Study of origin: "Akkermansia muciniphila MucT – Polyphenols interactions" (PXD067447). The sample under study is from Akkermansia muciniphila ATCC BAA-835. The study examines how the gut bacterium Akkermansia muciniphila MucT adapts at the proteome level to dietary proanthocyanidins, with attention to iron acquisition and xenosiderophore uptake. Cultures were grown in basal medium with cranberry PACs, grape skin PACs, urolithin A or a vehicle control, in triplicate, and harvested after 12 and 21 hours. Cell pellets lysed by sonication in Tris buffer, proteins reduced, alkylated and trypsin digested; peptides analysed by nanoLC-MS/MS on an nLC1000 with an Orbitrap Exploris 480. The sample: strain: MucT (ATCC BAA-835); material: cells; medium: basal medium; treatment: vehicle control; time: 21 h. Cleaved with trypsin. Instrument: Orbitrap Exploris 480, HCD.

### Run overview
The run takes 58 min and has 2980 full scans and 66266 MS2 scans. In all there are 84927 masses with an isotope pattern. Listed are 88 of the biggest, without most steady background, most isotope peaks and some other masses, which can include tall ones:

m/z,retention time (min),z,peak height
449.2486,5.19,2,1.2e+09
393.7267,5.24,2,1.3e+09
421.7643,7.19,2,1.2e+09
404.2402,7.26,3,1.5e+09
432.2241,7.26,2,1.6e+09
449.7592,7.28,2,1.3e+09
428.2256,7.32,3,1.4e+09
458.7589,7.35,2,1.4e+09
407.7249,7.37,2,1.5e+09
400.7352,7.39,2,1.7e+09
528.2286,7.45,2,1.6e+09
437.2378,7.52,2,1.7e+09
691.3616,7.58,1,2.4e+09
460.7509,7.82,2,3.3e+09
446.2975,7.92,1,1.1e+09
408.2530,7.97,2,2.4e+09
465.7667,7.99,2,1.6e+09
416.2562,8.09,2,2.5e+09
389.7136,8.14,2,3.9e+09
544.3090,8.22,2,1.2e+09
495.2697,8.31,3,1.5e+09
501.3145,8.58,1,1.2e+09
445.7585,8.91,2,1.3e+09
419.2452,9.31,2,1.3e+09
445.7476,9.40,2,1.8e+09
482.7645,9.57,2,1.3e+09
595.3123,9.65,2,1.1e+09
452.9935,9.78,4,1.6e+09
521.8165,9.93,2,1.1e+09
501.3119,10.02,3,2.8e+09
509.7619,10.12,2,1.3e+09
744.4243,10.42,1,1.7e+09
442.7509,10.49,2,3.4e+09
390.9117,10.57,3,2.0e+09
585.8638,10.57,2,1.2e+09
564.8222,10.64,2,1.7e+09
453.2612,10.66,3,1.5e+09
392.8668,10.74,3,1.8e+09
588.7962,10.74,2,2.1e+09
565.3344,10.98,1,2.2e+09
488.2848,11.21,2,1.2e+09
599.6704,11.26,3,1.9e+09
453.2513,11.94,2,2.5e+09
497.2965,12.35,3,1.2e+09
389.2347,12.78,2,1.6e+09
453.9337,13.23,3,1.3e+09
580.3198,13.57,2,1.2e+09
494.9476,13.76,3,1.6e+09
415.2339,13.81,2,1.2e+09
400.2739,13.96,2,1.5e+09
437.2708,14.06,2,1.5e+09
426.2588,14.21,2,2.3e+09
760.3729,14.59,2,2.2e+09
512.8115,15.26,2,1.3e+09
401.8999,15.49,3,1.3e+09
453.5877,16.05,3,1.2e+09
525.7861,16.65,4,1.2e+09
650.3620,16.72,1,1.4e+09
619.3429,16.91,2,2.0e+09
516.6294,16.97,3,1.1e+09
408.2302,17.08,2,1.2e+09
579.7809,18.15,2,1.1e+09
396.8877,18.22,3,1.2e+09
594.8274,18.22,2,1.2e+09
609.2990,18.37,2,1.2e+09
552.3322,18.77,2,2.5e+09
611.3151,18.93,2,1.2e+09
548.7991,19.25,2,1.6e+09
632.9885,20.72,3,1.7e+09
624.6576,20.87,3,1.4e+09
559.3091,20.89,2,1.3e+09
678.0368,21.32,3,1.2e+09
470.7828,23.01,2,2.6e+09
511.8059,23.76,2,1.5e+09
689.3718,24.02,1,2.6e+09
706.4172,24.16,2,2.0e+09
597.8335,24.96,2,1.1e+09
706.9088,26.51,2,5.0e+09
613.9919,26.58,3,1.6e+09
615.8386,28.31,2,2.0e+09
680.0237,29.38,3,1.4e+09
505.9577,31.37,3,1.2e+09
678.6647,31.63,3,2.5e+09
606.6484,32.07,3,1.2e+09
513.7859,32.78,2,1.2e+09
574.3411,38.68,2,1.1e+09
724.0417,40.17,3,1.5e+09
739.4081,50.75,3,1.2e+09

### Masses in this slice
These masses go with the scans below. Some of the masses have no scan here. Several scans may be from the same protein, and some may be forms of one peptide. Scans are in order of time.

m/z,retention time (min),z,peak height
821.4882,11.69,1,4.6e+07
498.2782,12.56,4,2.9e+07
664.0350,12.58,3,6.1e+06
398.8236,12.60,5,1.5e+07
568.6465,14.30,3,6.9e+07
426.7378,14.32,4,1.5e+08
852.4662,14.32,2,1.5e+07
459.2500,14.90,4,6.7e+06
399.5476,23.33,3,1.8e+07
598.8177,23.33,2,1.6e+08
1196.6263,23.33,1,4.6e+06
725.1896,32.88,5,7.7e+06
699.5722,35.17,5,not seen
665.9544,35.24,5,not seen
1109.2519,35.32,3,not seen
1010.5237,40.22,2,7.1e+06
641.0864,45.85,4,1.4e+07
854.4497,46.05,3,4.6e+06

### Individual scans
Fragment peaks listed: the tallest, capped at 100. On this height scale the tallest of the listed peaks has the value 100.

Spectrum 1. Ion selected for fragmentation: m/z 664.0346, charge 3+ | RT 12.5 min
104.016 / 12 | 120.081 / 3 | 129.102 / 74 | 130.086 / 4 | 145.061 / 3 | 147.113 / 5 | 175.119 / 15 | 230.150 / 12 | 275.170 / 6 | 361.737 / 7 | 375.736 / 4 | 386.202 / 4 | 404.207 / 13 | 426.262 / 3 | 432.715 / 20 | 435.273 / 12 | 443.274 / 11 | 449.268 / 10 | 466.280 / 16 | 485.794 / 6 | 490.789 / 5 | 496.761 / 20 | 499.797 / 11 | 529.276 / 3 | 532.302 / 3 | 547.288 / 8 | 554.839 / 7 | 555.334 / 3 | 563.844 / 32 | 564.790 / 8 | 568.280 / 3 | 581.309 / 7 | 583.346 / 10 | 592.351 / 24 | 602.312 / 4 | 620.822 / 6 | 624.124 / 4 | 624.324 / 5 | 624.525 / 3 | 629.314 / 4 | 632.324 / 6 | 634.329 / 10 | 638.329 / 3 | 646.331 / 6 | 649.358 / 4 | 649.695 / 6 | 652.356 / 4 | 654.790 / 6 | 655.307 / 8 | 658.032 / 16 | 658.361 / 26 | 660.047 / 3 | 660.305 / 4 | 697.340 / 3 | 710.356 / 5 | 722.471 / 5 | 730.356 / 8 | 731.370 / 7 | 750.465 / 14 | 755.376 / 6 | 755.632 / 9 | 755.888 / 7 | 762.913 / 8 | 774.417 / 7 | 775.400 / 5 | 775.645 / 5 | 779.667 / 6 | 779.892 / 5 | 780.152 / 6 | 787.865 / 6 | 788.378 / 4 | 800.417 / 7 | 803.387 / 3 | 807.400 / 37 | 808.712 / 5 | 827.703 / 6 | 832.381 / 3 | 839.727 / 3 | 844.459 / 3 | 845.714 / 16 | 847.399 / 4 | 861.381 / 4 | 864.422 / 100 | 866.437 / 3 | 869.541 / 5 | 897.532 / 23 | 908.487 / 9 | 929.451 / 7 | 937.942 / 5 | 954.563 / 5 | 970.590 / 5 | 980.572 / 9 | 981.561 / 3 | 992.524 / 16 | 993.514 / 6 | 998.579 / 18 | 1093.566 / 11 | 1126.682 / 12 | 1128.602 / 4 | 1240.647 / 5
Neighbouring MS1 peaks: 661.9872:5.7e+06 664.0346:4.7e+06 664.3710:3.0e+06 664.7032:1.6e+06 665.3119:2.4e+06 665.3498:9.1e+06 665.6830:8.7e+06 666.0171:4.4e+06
Annotated peaks: 175.119 y1 +R, 466.280 y3 +YK, 581.309 y4 +D, 710.356 y5 +E, 807.400 y6 +P, 404.207 y6(2+), 864.422 y7 +G, 432.715 y7(2+), 992.524 y8 +K, 496.761 y8(2+), 1093.566 y9 +T, 547.288 y9(2+), 1240.647 y10 +F, 620.822 y10(2+), 774.417 y13(2+) +PPI, 443.274 b4, 750.465 b7 +PPI, 375.736 b7(2+), 897.532 b8 +F, 449.268 b8(2+), 998.579 b9 +T, 499.797 b9(2+), 1126.682 b10 +K, 563.844 b10(2+), 592.351 b11(2+) +G, 762.913 b14(2+) +PED, 844.459 b15(2+) +Y, 908.487 b16(2+) +K, 847.399 y7-17, 980.572 b9-18, 981.561 b9-17, 490.789 b9-18(2+), 554.839 b10-18(2+), 555.334 b10-17(2+), 583.346 b11-18(2+), 722.471 a7, 869.541 a8, 970.590 a9, 658.032 p-18(3+), 658.361 p-17(3+), 230.150 internal TK, 120.081 imm(F)
Top hit: TGKRPPIFTKGPEDYKR
Probability: 0.99
From: Glycosyl hydrolase family 109 protein 1 (Amuc_0017, B2UL75)

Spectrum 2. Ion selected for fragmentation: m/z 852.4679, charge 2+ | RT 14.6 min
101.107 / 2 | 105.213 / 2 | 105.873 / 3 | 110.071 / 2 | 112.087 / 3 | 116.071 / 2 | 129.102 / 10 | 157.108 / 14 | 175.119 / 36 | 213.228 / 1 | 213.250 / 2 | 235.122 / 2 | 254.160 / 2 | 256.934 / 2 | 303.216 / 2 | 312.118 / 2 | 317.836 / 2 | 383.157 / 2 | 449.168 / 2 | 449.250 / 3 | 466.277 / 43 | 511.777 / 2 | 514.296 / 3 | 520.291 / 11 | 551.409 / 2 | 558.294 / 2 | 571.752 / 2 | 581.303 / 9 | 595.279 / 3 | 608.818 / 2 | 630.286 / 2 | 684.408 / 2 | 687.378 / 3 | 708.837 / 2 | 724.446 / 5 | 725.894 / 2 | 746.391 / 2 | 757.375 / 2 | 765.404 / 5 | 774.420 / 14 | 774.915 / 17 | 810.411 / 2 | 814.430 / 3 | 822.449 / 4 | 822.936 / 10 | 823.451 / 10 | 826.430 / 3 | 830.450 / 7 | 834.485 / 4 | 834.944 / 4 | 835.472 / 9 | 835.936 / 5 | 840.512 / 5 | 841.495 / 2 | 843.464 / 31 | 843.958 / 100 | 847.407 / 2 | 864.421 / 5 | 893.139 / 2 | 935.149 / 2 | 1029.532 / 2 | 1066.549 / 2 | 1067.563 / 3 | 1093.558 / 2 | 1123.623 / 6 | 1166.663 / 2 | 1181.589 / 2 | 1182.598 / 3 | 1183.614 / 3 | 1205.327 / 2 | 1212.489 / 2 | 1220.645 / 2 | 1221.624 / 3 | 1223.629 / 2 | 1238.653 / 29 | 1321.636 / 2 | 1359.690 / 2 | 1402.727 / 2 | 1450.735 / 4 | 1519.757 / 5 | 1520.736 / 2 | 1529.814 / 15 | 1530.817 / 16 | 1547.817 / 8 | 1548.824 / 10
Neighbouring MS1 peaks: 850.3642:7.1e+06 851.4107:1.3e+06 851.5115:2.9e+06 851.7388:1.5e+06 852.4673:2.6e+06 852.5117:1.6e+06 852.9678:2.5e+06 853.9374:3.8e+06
Compared with scan 1, this peptide measures about 286.16 Da lighter. Recurring here: that scan's y1, y3, y4, y7, y9 and y13(2+). Shifted by that mass, divided by the ion's charge: scan 1's b10 to 840.512 (b7 here), b16(2+) to 765.404 (b13(2+) here).
Annotated peaks: 175.119 y1 +R, 303.216 y2 +K, 466.277 y3 +Y, 581.303 y4 +D, 864.421 y7 +GPE, 1093.558 y9 +TK, 725.894 y12(2+) +PIF, 1547.817 y13 +P, 774.420 y13(2+), 254.160 b2 +RP, 840.512 b7, 1123.623 b10 +GPE, 1238.653 b11 +D, 1529.814 b13 +YK, 765.404 b13(2+), 157.108 y1-18, 449.250 y3-17, 847.407 y7-17, 1223.629 y10-17, 1530.817 y13-17, 1220.645 b11-18, 1221.624 b11-17, 843.464 p-18(2+), 843.958 p-17(2+), 684.408 internal PPIFTK, 101.107 imm(K), 112.087 imm(R-17), 774.915 y13(2+) iso1, 1548.824 y13 iso1
Top hit: RPPIFTKGPEDYKR
Probability: 0.99
From: Glycosyl hydrolase family 109 protein 1 (Amuc_0017, B2UL75)

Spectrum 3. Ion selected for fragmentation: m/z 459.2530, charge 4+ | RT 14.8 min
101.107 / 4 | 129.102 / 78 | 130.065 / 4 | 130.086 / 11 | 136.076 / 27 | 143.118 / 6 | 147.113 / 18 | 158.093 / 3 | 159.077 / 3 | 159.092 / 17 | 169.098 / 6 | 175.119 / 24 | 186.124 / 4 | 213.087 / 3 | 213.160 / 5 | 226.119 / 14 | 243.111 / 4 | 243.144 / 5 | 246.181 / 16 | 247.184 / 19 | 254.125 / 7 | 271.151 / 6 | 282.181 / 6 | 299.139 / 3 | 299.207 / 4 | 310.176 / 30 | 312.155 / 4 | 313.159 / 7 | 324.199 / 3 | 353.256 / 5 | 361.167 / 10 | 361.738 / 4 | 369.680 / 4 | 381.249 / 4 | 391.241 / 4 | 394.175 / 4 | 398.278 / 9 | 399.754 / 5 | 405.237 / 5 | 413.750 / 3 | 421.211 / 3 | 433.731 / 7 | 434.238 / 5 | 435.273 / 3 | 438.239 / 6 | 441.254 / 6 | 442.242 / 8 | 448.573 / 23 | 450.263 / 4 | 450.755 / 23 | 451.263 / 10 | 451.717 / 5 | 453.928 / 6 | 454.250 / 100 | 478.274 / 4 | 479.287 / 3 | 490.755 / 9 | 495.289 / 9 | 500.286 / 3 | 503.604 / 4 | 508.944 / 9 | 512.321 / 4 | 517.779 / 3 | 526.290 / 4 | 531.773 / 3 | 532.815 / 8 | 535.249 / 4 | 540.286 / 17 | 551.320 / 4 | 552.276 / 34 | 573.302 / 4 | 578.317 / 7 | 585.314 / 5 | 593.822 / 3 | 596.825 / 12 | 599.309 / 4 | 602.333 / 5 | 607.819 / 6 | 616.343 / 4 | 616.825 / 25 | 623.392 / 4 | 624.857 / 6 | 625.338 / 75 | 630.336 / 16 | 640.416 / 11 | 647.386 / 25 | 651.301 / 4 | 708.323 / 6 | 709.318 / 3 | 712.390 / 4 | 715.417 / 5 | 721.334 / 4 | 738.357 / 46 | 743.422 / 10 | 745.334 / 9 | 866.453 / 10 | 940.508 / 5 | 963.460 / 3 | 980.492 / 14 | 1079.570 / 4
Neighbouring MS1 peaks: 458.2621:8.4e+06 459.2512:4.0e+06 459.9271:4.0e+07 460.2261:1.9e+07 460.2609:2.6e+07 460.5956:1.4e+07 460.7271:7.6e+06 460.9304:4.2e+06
Relative to scan 1, this peptide measures about 156.10 Da lighter. Shifted by that mass: scan 1's y3 to 310.176 (y2 here), y6 to 651.301 (y5 here), y7 to 708.323 (y6 here).
Annotated peaks: 147.113 y1 +K, 310.176 y2 +Y, 651.301 y5 +PED, 708.323 y6 +G, 313.159 y8(3+) +TK, 599.309 y10(2+) +IF, 578.317 y15(3+), 159.077 b2 +TG, 508.944 b14(3+), 129.102 y1-18, 130.086 y1-17, 101.107 imm(K), 136.076 imm(Y)
Top hit: TGKRPPIFTKGPEDYK
Probability: 0.90
From: Glycosyl hydrolase family 109 protein 1 (Amuc_0017, B2UL75)
Probable second peptide in the scan: KGLVNKWNQYK/3 at m/z 459.93, with 186.124 b2, 299.207 b3, 398.278 b4, 512.321 b5, 552.276 y4, 640.416 b6, 738.357 y5, 866.453 y6, 980.492 y7, 1079.570 y8

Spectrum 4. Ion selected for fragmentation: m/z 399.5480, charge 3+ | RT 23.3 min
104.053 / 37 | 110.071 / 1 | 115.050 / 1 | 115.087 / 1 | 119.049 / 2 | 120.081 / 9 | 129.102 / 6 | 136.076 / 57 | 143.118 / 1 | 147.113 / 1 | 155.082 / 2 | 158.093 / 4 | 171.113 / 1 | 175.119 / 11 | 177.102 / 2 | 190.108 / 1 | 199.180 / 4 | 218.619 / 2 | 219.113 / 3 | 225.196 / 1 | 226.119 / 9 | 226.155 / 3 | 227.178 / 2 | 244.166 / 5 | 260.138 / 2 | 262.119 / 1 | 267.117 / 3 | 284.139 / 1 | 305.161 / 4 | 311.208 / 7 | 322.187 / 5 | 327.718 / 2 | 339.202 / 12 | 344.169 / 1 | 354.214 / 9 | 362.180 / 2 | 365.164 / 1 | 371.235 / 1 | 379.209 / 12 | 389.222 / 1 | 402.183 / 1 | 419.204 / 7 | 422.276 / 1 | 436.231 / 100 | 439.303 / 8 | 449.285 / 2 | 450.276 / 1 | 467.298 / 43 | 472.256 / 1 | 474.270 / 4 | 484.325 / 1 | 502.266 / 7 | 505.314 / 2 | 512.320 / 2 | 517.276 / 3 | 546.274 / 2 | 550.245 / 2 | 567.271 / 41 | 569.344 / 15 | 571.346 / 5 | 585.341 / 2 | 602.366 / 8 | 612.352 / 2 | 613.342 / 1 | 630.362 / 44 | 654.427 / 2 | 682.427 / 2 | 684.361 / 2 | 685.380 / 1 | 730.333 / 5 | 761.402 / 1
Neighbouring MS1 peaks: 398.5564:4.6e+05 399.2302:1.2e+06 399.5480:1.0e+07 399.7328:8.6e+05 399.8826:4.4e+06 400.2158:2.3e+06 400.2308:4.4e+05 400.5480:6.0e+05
Annotated peaks: 175.119 y1 +R, 322.187 y2 +F, 379.209 y3 +G, 190.108 y3(2+), 436.231 y4 +G, 218.619 y4(2+), 567.271 y5 +M, 284.139 y5(2+), 730.333 y6 +Y, 226.155 b2 +KP, 354.214 b4 +GA, 467.298 b5 +I, 630.362 b6 +Y, 761.402 b7 +M, 158.093 y1-17, 305.161 y2-17, 362.180 y3-17, 419.204 y4-17, 550.245 y5-17, 449.285 b5-18, 450.276 b5-17, 612.352 b6-18, 439.303 a5, 602.366 a6, 115.050 internal GG, 155.082 internal PG, 226.119 internal PGA, 262.119 internal GGF, 339.202 internal PGAI, 502.266 internal PGAIY, 104.053 imm(M), 120.081 imm(F), 136.076 imm(Y)
Top hit: KPGAIYMGGFR
Probability: 0.99
From: Glycosyl hydrolase family 109 protein 1 (Amuc_0017, B2UL75)

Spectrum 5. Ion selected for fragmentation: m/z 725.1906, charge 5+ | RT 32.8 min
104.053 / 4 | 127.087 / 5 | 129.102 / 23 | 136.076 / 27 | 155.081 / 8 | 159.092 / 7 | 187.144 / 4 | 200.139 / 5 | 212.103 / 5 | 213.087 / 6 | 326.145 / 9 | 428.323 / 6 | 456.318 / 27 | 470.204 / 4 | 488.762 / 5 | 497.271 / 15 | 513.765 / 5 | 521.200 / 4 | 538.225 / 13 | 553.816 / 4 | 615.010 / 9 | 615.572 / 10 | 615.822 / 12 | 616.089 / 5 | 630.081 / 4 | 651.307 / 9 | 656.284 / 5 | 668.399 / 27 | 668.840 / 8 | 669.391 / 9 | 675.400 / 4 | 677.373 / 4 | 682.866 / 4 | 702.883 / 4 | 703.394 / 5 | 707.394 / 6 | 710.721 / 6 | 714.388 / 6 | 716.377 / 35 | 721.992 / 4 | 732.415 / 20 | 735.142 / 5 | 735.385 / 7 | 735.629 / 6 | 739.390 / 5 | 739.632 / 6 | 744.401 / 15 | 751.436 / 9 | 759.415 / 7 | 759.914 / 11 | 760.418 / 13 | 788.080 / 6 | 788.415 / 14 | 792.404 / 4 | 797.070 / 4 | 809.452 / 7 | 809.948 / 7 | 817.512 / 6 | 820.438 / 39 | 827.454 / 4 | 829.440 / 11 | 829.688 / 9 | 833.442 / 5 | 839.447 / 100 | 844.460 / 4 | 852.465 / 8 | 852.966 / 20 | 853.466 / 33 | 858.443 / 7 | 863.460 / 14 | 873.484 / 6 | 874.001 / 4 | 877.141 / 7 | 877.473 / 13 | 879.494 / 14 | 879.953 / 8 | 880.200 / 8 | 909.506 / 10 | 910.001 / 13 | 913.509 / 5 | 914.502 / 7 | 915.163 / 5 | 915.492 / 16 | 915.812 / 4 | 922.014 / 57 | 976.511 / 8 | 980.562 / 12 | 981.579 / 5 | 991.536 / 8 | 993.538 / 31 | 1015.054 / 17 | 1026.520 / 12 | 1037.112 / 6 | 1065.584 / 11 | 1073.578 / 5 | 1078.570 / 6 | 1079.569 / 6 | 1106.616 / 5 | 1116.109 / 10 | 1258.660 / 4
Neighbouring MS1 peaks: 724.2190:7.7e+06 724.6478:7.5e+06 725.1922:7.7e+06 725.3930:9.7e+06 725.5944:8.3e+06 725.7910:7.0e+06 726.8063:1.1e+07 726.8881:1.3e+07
Annotated peaks: 675.400 y6, 732.415 y7 +G, 863.460 y8 +M, 1026.520 y9 +Y, 513.765 y9(2+), 682.866 y13(2+), 873.484 y16(2+) +PRK, 922.014 y17(2+) +P, 615.010 y17(3+), 1015.054 y18(2+) +W, 1065.584 y19(2+) +T, 1116.109 y20(2+) +T, 744.401 y20(3+), 788.080 y21(3+) +M, 820.438 y22(3+) +P, 1258.660 y23(2+) +G, 839.447 y23(3+), 877.141 y24(3+) +I, 915.163 y25(3+) +N, 456.318 b4, 668.399 b6 +PD, 879.494 b8 +PN, 993.538 b9 +N, 497.271 b9(2+), 1106.616 b10 +I, 553.816 b10(2+), 710.721 b19(3+), 129.102 y1-18, 913.509 y17-17(2+), 976.511 b9-17, 488.762 b9-17(2+), 788.415 b15-18(2+), 428.323 a4, 127.087 internal GP-28, 155.081 internal GP, 212.103 internal PN, 213.087 internal PD, 326.145 internal PNN, 538.225 internal PDPNN, 651.307 internal PDPNNI, 104.053 imm(M), 136.076 imm(Y), 159.092 imm(W), 877.473 y24(3+) iso1
Top hit: KITIPDPNNIGPMTTWPPRKPGAIYMGGFRAPK
Probability: 0.99
From: Glycosyl hydrolase family 109 protein 1 (Amuc_0017, B2UL75)

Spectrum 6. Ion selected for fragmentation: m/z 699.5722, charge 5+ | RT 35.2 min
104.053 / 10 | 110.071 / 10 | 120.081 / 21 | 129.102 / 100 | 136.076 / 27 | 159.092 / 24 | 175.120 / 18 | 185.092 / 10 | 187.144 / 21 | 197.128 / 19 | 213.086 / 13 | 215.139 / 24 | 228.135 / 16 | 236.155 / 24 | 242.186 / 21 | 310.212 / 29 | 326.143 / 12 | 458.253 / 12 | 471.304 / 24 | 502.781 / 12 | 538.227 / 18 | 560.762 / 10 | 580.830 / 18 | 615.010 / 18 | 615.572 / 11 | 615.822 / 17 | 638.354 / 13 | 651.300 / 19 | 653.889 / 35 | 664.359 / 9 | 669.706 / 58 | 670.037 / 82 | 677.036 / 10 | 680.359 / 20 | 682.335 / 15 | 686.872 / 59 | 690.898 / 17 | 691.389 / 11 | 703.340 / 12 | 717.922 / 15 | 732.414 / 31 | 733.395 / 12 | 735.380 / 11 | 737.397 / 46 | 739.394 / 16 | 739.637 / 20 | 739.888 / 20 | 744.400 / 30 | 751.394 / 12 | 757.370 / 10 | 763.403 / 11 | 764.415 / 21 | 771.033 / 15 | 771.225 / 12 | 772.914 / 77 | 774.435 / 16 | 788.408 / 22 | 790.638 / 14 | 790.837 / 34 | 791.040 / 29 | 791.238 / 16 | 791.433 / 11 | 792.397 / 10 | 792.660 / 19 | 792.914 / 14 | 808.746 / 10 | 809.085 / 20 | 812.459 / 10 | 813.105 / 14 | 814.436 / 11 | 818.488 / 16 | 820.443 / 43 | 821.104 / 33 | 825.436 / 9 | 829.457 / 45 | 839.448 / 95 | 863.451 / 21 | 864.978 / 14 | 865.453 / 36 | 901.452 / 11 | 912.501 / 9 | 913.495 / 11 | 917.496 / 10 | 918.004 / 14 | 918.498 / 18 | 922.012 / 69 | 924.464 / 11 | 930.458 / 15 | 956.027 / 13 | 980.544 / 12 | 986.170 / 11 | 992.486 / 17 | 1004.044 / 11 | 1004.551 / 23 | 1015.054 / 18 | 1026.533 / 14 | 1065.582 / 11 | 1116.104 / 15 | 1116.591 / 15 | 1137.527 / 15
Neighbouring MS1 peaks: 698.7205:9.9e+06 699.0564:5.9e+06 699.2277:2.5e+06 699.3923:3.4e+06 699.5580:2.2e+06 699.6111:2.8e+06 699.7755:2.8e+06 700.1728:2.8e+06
Against scan 5, the neutral mass is about 128.09 Da lighter. Shared peaks include that scan's y9, y17(2+), y17(3+), y18(2+), y20(2+), y20(3+), y22(3+) and y23(3+). Shifted by that mass: that scan's b8 to 751.394 (b7 here), b9 to 865.453 (b8 here).
Annotated peaks: 471.304 y4, 236.155 y4(2+), 732.414 y7 +GGF, 863.451 y8 +M, 1026.533 y9 +Y, 922.012 y17(2+), 615.010 y17(3+), 1015.054 y18(2+) +W, 677.036 y18(3+), 1116.104 y20(2+) +TT, 744.400 y20(3+), 820.443 y22(3+) +PM, 839.448 y23(3+) +G, 215.139 b2 +IT, 751.394 b7, 865.453 b8 +N, 1065.582 b19(2+), 1116.591 b31(3+), 129.102 y1-18, 864.978 y16-17(2+), 913.495 y17-17(2+), 197.128 b2-18, 310.212 b3-18, 733.395 b7-18, 187.144 a2, 538.227 internal PDPNN, 104.053 imm(M), 120.081 imm(F), 136.076 imm(Y), 159.092 imm(W)
Top hit: ITIPDPNNIGPMTTWPPRKPGAIYMGGFRAPK
Probability: 0.90
From: Glycosyl hydrolase family 109 protein 1 (Amuc_0017, B2UL75)

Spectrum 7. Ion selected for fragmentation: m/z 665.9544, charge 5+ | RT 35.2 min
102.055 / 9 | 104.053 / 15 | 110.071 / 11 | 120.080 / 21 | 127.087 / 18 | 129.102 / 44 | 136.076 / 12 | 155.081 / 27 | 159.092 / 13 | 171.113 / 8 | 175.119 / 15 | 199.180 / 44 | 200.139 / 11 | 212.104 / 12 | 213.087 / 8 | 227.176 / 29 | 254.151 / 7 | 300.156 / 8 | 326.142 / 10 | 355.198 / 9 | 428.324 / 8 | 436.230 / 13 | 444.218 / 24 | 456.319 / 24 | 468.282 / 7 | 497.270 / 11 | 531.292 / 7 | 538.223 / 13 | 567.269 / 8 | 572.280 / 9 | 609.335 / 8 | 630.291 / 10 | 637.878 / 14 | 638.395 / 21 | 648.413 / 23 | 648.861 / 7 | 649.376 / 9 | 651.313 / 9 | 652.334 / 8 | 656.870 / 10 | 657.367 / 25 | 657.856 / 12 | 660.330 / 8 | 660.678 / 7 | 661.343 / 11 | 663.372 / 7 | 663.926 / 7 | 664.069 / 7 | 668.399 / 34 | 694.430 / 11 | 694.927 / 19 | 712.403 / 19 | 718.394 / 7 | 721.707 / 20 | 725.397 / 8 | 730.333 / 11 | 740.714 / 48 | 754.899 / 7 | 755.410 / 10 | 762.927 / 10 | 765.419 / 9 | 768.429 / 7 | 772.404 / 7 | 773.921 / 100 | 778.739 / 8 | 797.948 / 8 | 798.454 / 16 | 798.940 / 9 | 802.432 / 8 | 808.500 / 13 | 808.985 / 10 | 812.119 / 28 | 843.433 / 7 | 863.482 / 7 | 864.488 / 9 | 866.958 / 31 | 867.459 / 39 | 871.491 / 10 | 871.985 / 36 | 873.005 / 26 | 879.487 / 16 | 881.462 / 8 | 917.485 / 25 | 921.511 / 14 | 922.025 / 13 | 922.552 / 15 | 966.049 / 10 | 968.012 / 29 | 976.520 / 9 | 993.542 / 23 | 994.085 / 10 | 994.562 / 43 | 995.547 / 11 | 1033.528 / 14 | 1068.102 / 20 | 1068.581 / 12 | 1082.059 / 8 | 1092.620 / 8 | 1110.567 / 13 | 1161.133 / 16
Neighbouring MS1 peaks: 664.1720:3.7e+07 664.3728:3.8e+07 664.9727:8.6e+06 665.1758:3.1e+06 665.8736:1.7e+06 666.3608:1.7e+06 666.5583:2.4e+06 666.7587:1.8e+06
Compared with scan 5, the neutral mass is about 296.18 Da lighter. Shared peaks include that scan's b4, b6, b8, b9 and b9(2+). Moved by the same mass, divided by the ion's charge: that scan's y7 to 436.230 (y4 here), y8 to 567.269 (y5 here), y9 to 730.333 (y6 here), y16(2+) to 725.397 (y13(2+) here), y17(2+) to 773.921 (y14(2+) here).
Annotated peaks: 175.119 y1 +R, 436.230 y4 +GGF, 567.269 y5 +M, 730.333 y6 +Y, 843.433 y7 +I, 725.397 y13(2+), 773.921 y14(2+) +P, 866.958 y15(2+) +W, 917.485 y16(2+) +T, 968.012 y17(2+) +T, 1033.528 y18(2+) +M, 1082.059 y19(2+) +P, 721.707 y19(3+), 1110.567 y20(2+) +G, 740.714 y20(3+), 456.319 b4, 668.399 b6 +PD, 879.487 b8 +PN, 993.542 b9 +N, 497.270 b9(2+), 765.419 y14-17(2+), 976.520 b9-17, 881.462 b16-18(2+), 428.324 a4, 538.223 internal PDPNN, 651.313 internal PDPNNI, 104.053 imm(M), 120.080 imm(F), 136.076 imm(Y), 159.092 imm(W), 867.459 y15(2+) iso1
Top hit: KITIPDPNNIGPMTTWPPRKPGAIYMGGFR
Probability: 0.99
From: Glycosyl hydrolase family 109 protein 1 (Amuc_0017, B2UL75)

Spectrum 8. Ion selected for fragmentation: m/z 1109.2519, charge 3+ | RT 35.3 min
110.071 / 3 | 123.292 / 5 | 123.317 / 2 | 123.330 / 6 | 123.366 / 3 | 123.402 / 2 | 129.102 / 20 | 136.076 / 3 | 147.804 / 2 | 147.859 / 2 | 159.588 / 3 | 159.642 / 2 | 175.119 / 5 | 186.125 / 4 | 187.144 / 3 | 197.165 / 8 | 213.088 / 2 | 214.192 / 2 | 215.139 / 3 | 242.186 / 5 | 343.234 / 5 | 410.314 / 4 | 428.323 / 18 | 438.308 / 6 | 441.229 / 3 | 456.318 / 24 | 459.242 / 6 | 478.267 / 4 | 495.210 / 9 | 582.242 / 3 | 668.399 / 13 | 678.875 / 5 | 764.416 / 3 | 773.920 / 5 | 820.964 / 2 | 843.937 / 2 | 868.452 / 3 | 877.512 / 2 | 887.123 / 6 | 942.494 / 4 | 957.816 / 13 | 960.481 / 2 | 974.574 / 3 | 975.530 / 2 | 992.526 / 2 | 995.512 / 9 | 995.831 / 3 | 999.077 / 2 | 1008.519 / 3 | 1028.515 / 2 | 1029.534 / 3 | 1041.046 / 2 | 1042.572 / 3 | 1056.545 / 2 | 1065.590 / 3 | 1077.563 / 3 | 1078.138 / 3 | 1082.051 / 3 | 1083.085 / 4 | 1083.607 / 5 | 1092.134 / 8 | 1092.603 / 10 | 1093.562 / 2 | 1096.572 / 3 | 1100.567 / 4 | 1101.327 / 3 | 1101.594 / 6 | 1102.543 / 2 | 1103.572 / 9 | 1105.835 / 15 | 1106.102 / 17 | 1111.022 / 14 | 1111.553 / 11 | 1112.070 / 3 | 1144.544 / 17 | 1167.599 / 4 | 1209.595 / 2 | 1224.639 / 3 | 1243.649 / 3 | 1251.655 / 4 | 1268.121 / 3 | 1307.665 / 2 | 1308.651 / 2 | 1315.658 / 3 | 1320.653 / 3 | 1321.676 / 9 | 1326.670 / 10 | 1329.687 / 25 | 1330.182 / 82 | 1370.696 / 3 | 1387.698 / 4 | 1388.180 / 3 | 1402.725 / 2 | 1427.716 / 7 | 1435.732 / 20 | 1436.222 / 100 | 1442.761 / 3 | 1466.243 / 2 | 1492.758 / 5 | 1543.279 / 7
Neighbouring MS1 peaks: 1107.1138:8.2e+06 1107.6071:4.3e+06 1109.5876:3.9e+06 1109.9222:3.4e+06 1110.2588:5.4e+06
Same neutral mass as scan 7, in a different charge state and at about the same time. Recurring here: scan 7's b4, b6, y1, y14(2+) and y19(2+).
Annotated peaks: 175.119 y1 +R, 773.920 y14(2+), 1082.051 y19(2+), 1329.687 y24(2+), 1435.732 y26(2+) +PD, 242.186 b2 +KI, 343.234 b3 +T, 456.318 b4 +I, 668.399 b6 +PD, 438.308 b4-18, 975.530 b9-18, 1056.545 b19-18(2+), 214.192 a2, 428.323 a4, 1103.572 p-17(3+), 136.076 imm(Y)
Top hit: KITIPDPNNIGPMTTWPPRKPGAIYMGGFR
Probability: 0.90
From: Glycosyl hydrolase family 109 protein 1 (Amuc_0017, B2UL75)

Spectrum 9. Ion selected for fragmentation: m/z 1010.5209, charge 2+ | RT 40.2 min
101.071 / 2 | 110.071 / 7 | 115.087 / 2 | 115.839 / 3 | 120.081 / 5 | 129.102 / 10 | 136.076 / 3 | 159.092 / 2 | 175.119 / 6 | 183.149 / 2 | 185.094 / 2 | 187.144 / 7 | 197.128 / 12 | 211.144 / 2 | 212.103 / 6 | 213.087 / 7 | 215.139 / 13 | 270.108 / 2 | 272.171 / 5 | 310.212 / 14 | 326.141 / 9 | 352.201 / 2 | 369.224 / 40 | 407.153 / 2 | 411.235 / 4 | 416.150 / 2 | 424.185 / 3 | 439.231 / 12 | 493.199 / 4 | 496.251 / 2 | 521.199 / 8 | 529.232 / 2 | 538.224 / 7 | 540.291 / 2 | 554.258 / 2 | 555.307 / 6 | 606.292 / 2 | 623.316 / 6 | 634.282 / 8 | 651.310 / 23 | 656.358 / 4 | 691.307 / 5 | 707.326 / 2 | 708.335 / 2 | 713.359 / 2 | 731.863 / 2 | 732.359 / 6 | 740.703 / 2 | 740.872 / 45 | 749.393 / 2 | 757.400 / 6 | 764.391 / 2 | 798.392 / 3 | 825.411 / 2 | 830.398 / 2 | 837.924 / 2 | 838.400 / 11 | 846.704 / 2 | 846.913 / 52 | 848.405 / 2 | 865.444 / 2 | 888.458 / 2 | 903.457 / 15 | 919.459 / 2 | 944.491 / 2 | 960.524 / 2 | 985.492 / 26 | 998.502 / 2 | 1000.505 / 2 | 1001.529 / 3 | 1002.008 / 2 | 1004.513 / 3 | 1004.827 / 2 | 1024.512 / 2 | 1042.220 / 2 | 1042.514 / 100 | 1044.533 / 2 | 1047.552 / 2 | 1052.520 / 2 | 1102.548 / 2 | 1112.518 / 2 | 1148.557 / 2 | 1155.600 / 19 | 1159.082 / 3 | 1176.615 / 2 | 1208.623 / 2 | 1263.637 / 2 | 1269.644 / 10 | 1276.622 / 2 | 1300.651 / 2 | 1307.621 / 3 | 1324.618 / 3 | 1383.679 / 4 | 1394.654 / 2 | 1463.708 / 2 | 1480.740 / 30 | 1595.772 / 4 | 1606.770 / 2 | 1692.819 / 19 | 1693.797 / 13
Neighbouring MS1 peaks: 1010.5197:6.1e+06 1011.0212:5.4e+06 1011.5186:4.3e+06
Annotated peaks: 175.119 y1 +R, 272.171 y2 +P, 369.224 y3 +P, 555.307 y4 +W, 656.358 y5 +T, 757.400 y6 +T, 985.492 y8 +PM, 1042.514 y9 +G, 1155.600 y10 +I, 1269.644 y11 +N, 1383.679 y12 +N, 1480.740 y13 +P, 740.872 y13(2+), 1595.772 y14 +D, 798.392 y14(2+), 1692.819 y15 +P, 846.913 y15(2+), 903.457 y16(2+) +I, 215.139 b2 +IT, 865.444 b8, 1263.637 b12, 352.201 y3-17, 1024.512 y9-18, 1463.708 y13-17, 731.863 y13-18(2+), 732.359 y13-17(2+), 838.400 y15-17(2+), 197.128 b2-18, 310.212 b3-18, 960.524 b9-18, 187.144 a2, 1002.008 p-17(2+), 183.149 internal IP-28, 185.094 internal PD-28, 211.144 internal IP, 212.103 internal PN, 213.087 internal PD, 424.185 internal PDPN, 439.231 internal PNNI, 496.251 internal PNNIG, 538.224 internal PDPNN, 651.310 internal PDPNNI, 159.092 imm(W)
Top hit: ITIPDPNNIGPMTTWPPR
Probability: 0.99
From: Glycosyl hydrolase family 109 protein 1 (Amuc_0017, B2UL75)

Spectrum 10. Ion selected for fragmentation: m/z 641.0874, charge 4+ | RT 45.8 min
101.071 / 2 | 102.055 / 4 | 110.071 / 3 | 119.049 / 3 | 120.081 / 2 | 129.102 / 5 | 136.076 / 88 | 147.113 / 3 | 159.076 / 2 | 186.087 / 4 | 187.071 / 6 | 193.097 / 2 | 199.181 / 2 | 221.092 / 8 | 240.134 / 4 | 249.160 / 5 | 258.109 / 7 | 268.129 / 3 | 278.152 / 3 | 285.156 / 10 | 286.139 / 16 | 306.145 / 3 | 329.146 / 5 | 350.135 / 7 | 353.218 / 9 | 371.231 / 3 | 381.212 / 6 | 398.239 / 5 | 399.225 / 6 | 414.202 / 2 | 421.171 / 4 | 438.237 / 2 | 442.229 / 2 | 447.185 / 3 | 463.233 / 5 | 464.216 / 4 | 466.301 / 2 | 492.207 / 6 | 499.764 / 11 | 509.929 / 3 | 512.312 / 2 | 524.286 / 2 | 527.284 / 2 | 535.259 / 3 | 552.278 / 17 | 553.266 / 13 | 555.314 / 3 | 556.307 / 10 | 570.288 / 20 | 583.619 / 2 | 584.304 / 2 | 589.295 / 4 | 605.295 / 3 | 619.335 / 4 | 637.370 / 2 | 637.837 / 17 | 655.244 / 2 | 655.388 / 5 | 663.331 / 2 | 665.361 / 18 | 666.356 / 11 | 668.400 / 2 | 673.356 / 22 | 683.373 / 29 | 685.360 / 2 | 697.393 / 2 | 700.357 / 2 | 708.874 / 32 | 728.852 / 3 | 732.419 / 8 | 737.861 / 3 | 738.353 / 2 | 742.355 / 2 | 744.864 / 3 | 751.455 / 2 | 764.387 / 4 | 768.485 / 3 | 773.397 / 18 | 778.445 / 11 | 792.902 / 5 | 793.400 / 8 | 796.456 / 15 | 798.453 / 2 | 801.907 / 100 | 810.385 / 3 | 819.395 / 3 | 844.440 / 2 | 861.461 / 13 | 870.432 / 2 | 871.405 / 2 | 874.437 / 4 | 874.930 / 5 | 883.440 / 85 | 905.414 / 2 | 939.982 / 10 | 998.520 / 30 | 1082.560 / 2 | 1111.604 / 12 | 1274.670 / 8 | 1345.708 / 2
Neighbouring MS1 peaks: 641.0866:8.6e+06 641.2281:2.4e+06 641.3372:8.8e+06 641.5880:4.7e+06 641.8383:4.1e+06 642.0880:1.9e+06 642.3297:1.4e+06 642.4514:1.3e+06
Annotated peaks: 147.113 y1 +K, 278.152 y2 +M, 463.233 y4 +GQ, 619.335 y5 +R, 732.419 y6 +L, 861.461 y7 +E, 998.520 y8 +H, 499.764 y8(2+), 1111.604 y9 +I, 556.307 y9(2+), 1274.670 y10 +Y, 637.837 y10(2+), 1345.708 y11 +A, 673.356 y11(2+), 708.874 y12(2+) +A, 773.397 y13(2+) +E, 801.907 y14(2+) +G, 883.440 y15(2+) +Y, 589.295 y15(3+), 939.982 y16(2+) +L, 186.087 b2 +QG, 285.156 b3 +V, 398.239 b4 +I, 570.288 b6 +GD, 683.373 b7 +L, 796.456 b8 +L, 129.102 y1-18, 844.440 y7-17, 764.387 y13-18(2+), 792.902 y14-18(2+), 793.400 y14-17(2+), 874.437 y15-18(2+), 874.930 y15-17(2+), 268.129 b3-17, 381.212 b4-17, 438.237 b5-17, 552.278 b6-18, 553.266 b6-17, 665.361 b7-18, 778.445 b8-18, 101.071 a1, 159.076 internal GE-28, 187.071 internal GE, 193.097 internal YG-28, 221.092 internal YG, 258.109 internal GEA, 286.139 internal IGD, 306.145 internal AAY, 329.146 internal GEAA, 350.135 internal YGE, 399.225 internal IGDL, 421.171 internal YGEA, 102.055 imm(E), 110.071 imm(H), 136.076 imm(Y)
Top hit: QGVIGDLLYGEAAYIHELRGQMK
Probability: 0.99
From: Glycosyl hydrolase family 109 protein 1 (Amuc_0017, B2UL75)

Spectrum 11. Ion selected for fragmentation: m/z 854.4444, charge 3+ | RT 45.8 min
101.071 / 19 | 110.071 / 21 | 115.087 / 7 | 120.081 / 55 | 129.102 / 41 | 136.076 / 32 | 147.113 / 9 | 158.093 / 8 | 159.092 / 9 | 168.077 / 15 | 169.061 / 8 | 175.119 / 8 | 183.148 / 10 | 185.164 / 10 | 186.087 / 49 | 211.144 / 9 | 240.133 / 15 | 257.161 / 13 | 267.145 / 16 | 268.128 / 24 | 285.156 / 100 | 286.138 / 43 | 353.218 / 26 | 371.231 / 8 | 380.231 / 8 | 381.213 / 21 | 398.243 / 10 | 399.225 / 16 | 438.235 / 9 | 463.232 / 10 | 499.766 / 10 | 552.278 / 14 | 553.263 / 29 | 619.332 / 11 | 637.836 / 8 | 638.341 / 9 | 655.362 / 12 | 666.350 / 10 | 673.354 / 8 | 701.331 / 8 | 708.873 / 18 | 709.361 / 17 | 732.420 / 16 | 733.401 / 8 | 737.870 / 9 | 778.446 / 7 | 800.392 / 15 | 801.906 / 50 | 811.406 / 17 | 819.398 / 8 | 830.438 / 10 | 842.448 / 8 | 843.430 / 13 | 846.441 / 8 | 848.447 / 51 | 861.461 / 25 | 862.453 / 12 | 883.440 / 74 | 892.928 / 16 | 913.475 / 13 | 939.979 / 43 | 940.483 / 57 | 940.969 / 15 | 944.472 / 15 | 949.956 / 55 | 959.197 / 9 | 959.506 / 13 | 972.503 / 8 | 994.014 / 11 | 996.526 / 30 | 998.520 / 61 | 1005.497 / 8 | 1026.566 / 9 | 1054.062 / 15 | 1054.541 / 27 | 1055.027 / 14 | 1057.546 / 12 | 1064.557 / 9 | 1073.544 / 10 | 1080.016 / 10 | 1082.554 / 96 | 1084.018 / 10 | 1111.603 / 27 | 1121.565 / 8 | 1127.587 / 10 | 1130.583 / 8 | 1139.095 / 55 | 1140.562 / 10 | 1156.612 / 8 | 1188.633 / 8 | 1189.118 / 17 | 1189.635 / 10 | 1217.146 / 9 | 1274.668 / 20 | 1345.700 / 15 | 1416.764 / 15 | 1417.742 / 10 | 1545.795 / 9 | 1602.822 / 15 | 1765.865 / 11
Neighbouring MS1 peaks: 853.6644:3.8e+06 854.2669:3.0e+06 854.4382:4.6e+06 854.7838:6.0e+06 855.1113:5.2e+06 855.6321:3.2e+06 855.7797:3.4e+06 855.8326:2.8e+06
Same neutral mass as scan 10, in a different charge state and at about the same time. Recurring here: scan 10's y10, y10(2+), y11, y11(2+), y12(2+), y14(2+), y15(2+) and y16(2+).
Annotated peaks: 147.113 y1 +K, 463.232 y4 +GQM, 619.332 y5 +R, 732.420 y6 +L, 861.461 y7 +E, 998.520 y8 +H, 499.766 y8(2+), 1111.603 y9 +I, 1274.668 y10 +Y, 637.836 y10(2+), 1345.700 y11 +A, 673.354 y11(2+), 1416.764 y12 +A, 708.873 y12(2+), 1545.795 y13 +E, 1602.822 y14 +G, 801.906 y14(2+), 1765.865 y15 +Y, 883.440 y15(2+), 939.979 y16(2+) +L, 996.526 y17(2+) +L, 1082.554 y19(2+) +GD, 1139.095 y20(2+) +I, 1188.633 y21(2+) +V, 1217.146 y22(2+) +G, 186.087 b2 +QG, 285.156 b3 +V, 398.243 b4 +I, 959.506 b9, 129.102 y1-18, 1073.544 y19-18(2+), 1130.583 y20-17(2+), 168.077 b2-18, 169.061 b2-17, 267.145 b3-18, 268.128 b3-17, 380.231 b4-18, 381.213 b4-17, 438.235 b5-17, 552.278 b6-18, 553.263 b6-17, 666.350 b7-17, 778.446 b8-18, 1127.587 b11-18, 101.071 a1, 158.093 a2, 257.161 a3, 848.447 p-18(3+), 286.138 internal IGD, 399.225 internal IGDL, 110.071 imm(H), 136.076 imm(Y), 638.341 y10(2+) iso1, 940.483 y16(2+) iso1
Top hit: QGVIGDLLYGEAAYIHELRGQMK
Probability: 0.99
From: Glycosyl hydrolase family 109 protein 1 (Amuc_0017, B2UL75)

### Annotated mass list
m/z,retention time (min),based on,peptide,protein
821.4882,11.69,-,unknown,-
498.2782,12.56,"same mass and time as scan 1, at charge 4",TGKRPPIFTKGPEDYKR,Amuc_0017
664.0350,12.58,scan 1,TGKRPPIFTKGPEDYKR,Amuc_0017
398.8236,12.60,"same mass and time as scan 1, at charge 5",TGKRPPIFTKGPEDYKR,Amuc_0017
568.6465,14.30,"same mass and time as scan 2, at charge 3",RPPIFTKGPEDYKR,Amuc_0017
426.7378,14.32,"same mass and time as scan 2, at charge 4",RPPIFTKGPEDYKR,Amuc_0017
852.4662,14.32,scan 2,RPPIFTKGPEDYKR,Amuc_0017
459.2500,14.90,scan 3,TGKRPPIFTKGPEDYK,Amuc_0017
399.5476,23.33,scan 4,KPGAIYMGGFR,Amuc_0017
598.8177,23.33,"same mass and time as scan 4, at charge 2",KPGAIYMGGFR,Amuc_0017
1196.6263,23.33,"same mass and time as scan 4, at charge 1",KPGAIYMGGFR,Amuc_0017
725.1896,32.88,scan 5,KITIPDPNNIGPMTTWPPRKPGAIYMGGFRAPK,Amuc_0017
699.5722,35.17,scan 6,ITIPDPNNIGPMTTWPPRKPGAIYMGGFRAPK,Amuc_0017
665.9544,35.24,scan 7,KITIPDPNNIGPMTTWPPRKPGAIYMGGFR,Amuc_0017
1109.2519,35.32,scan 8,KITIPDPNNIGPMTTWPPRKPGAIYMGGFR,Amuc_0017
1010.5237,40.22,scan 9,ITIPDPNNIGPMTTWPPR,Amuc_0017
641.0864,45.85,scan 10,QGVIGDLLYGEAAYIHELRGQMK,Amuc_0017
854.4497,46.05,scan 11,QGVIGDLLYGEAAYIHELRGQMK,Amuc_0017

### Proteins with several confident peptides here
- Scans 1, 2, 3, 4, 5, 6, 7, 8, 9, 10 and 11: 9 peptides of Glycosyl hydrolase family 109 protein 1 (Amuc_0017, B2UL75). These scans cover residues 39-71, 123-139 and 220-242 of its 481 residues.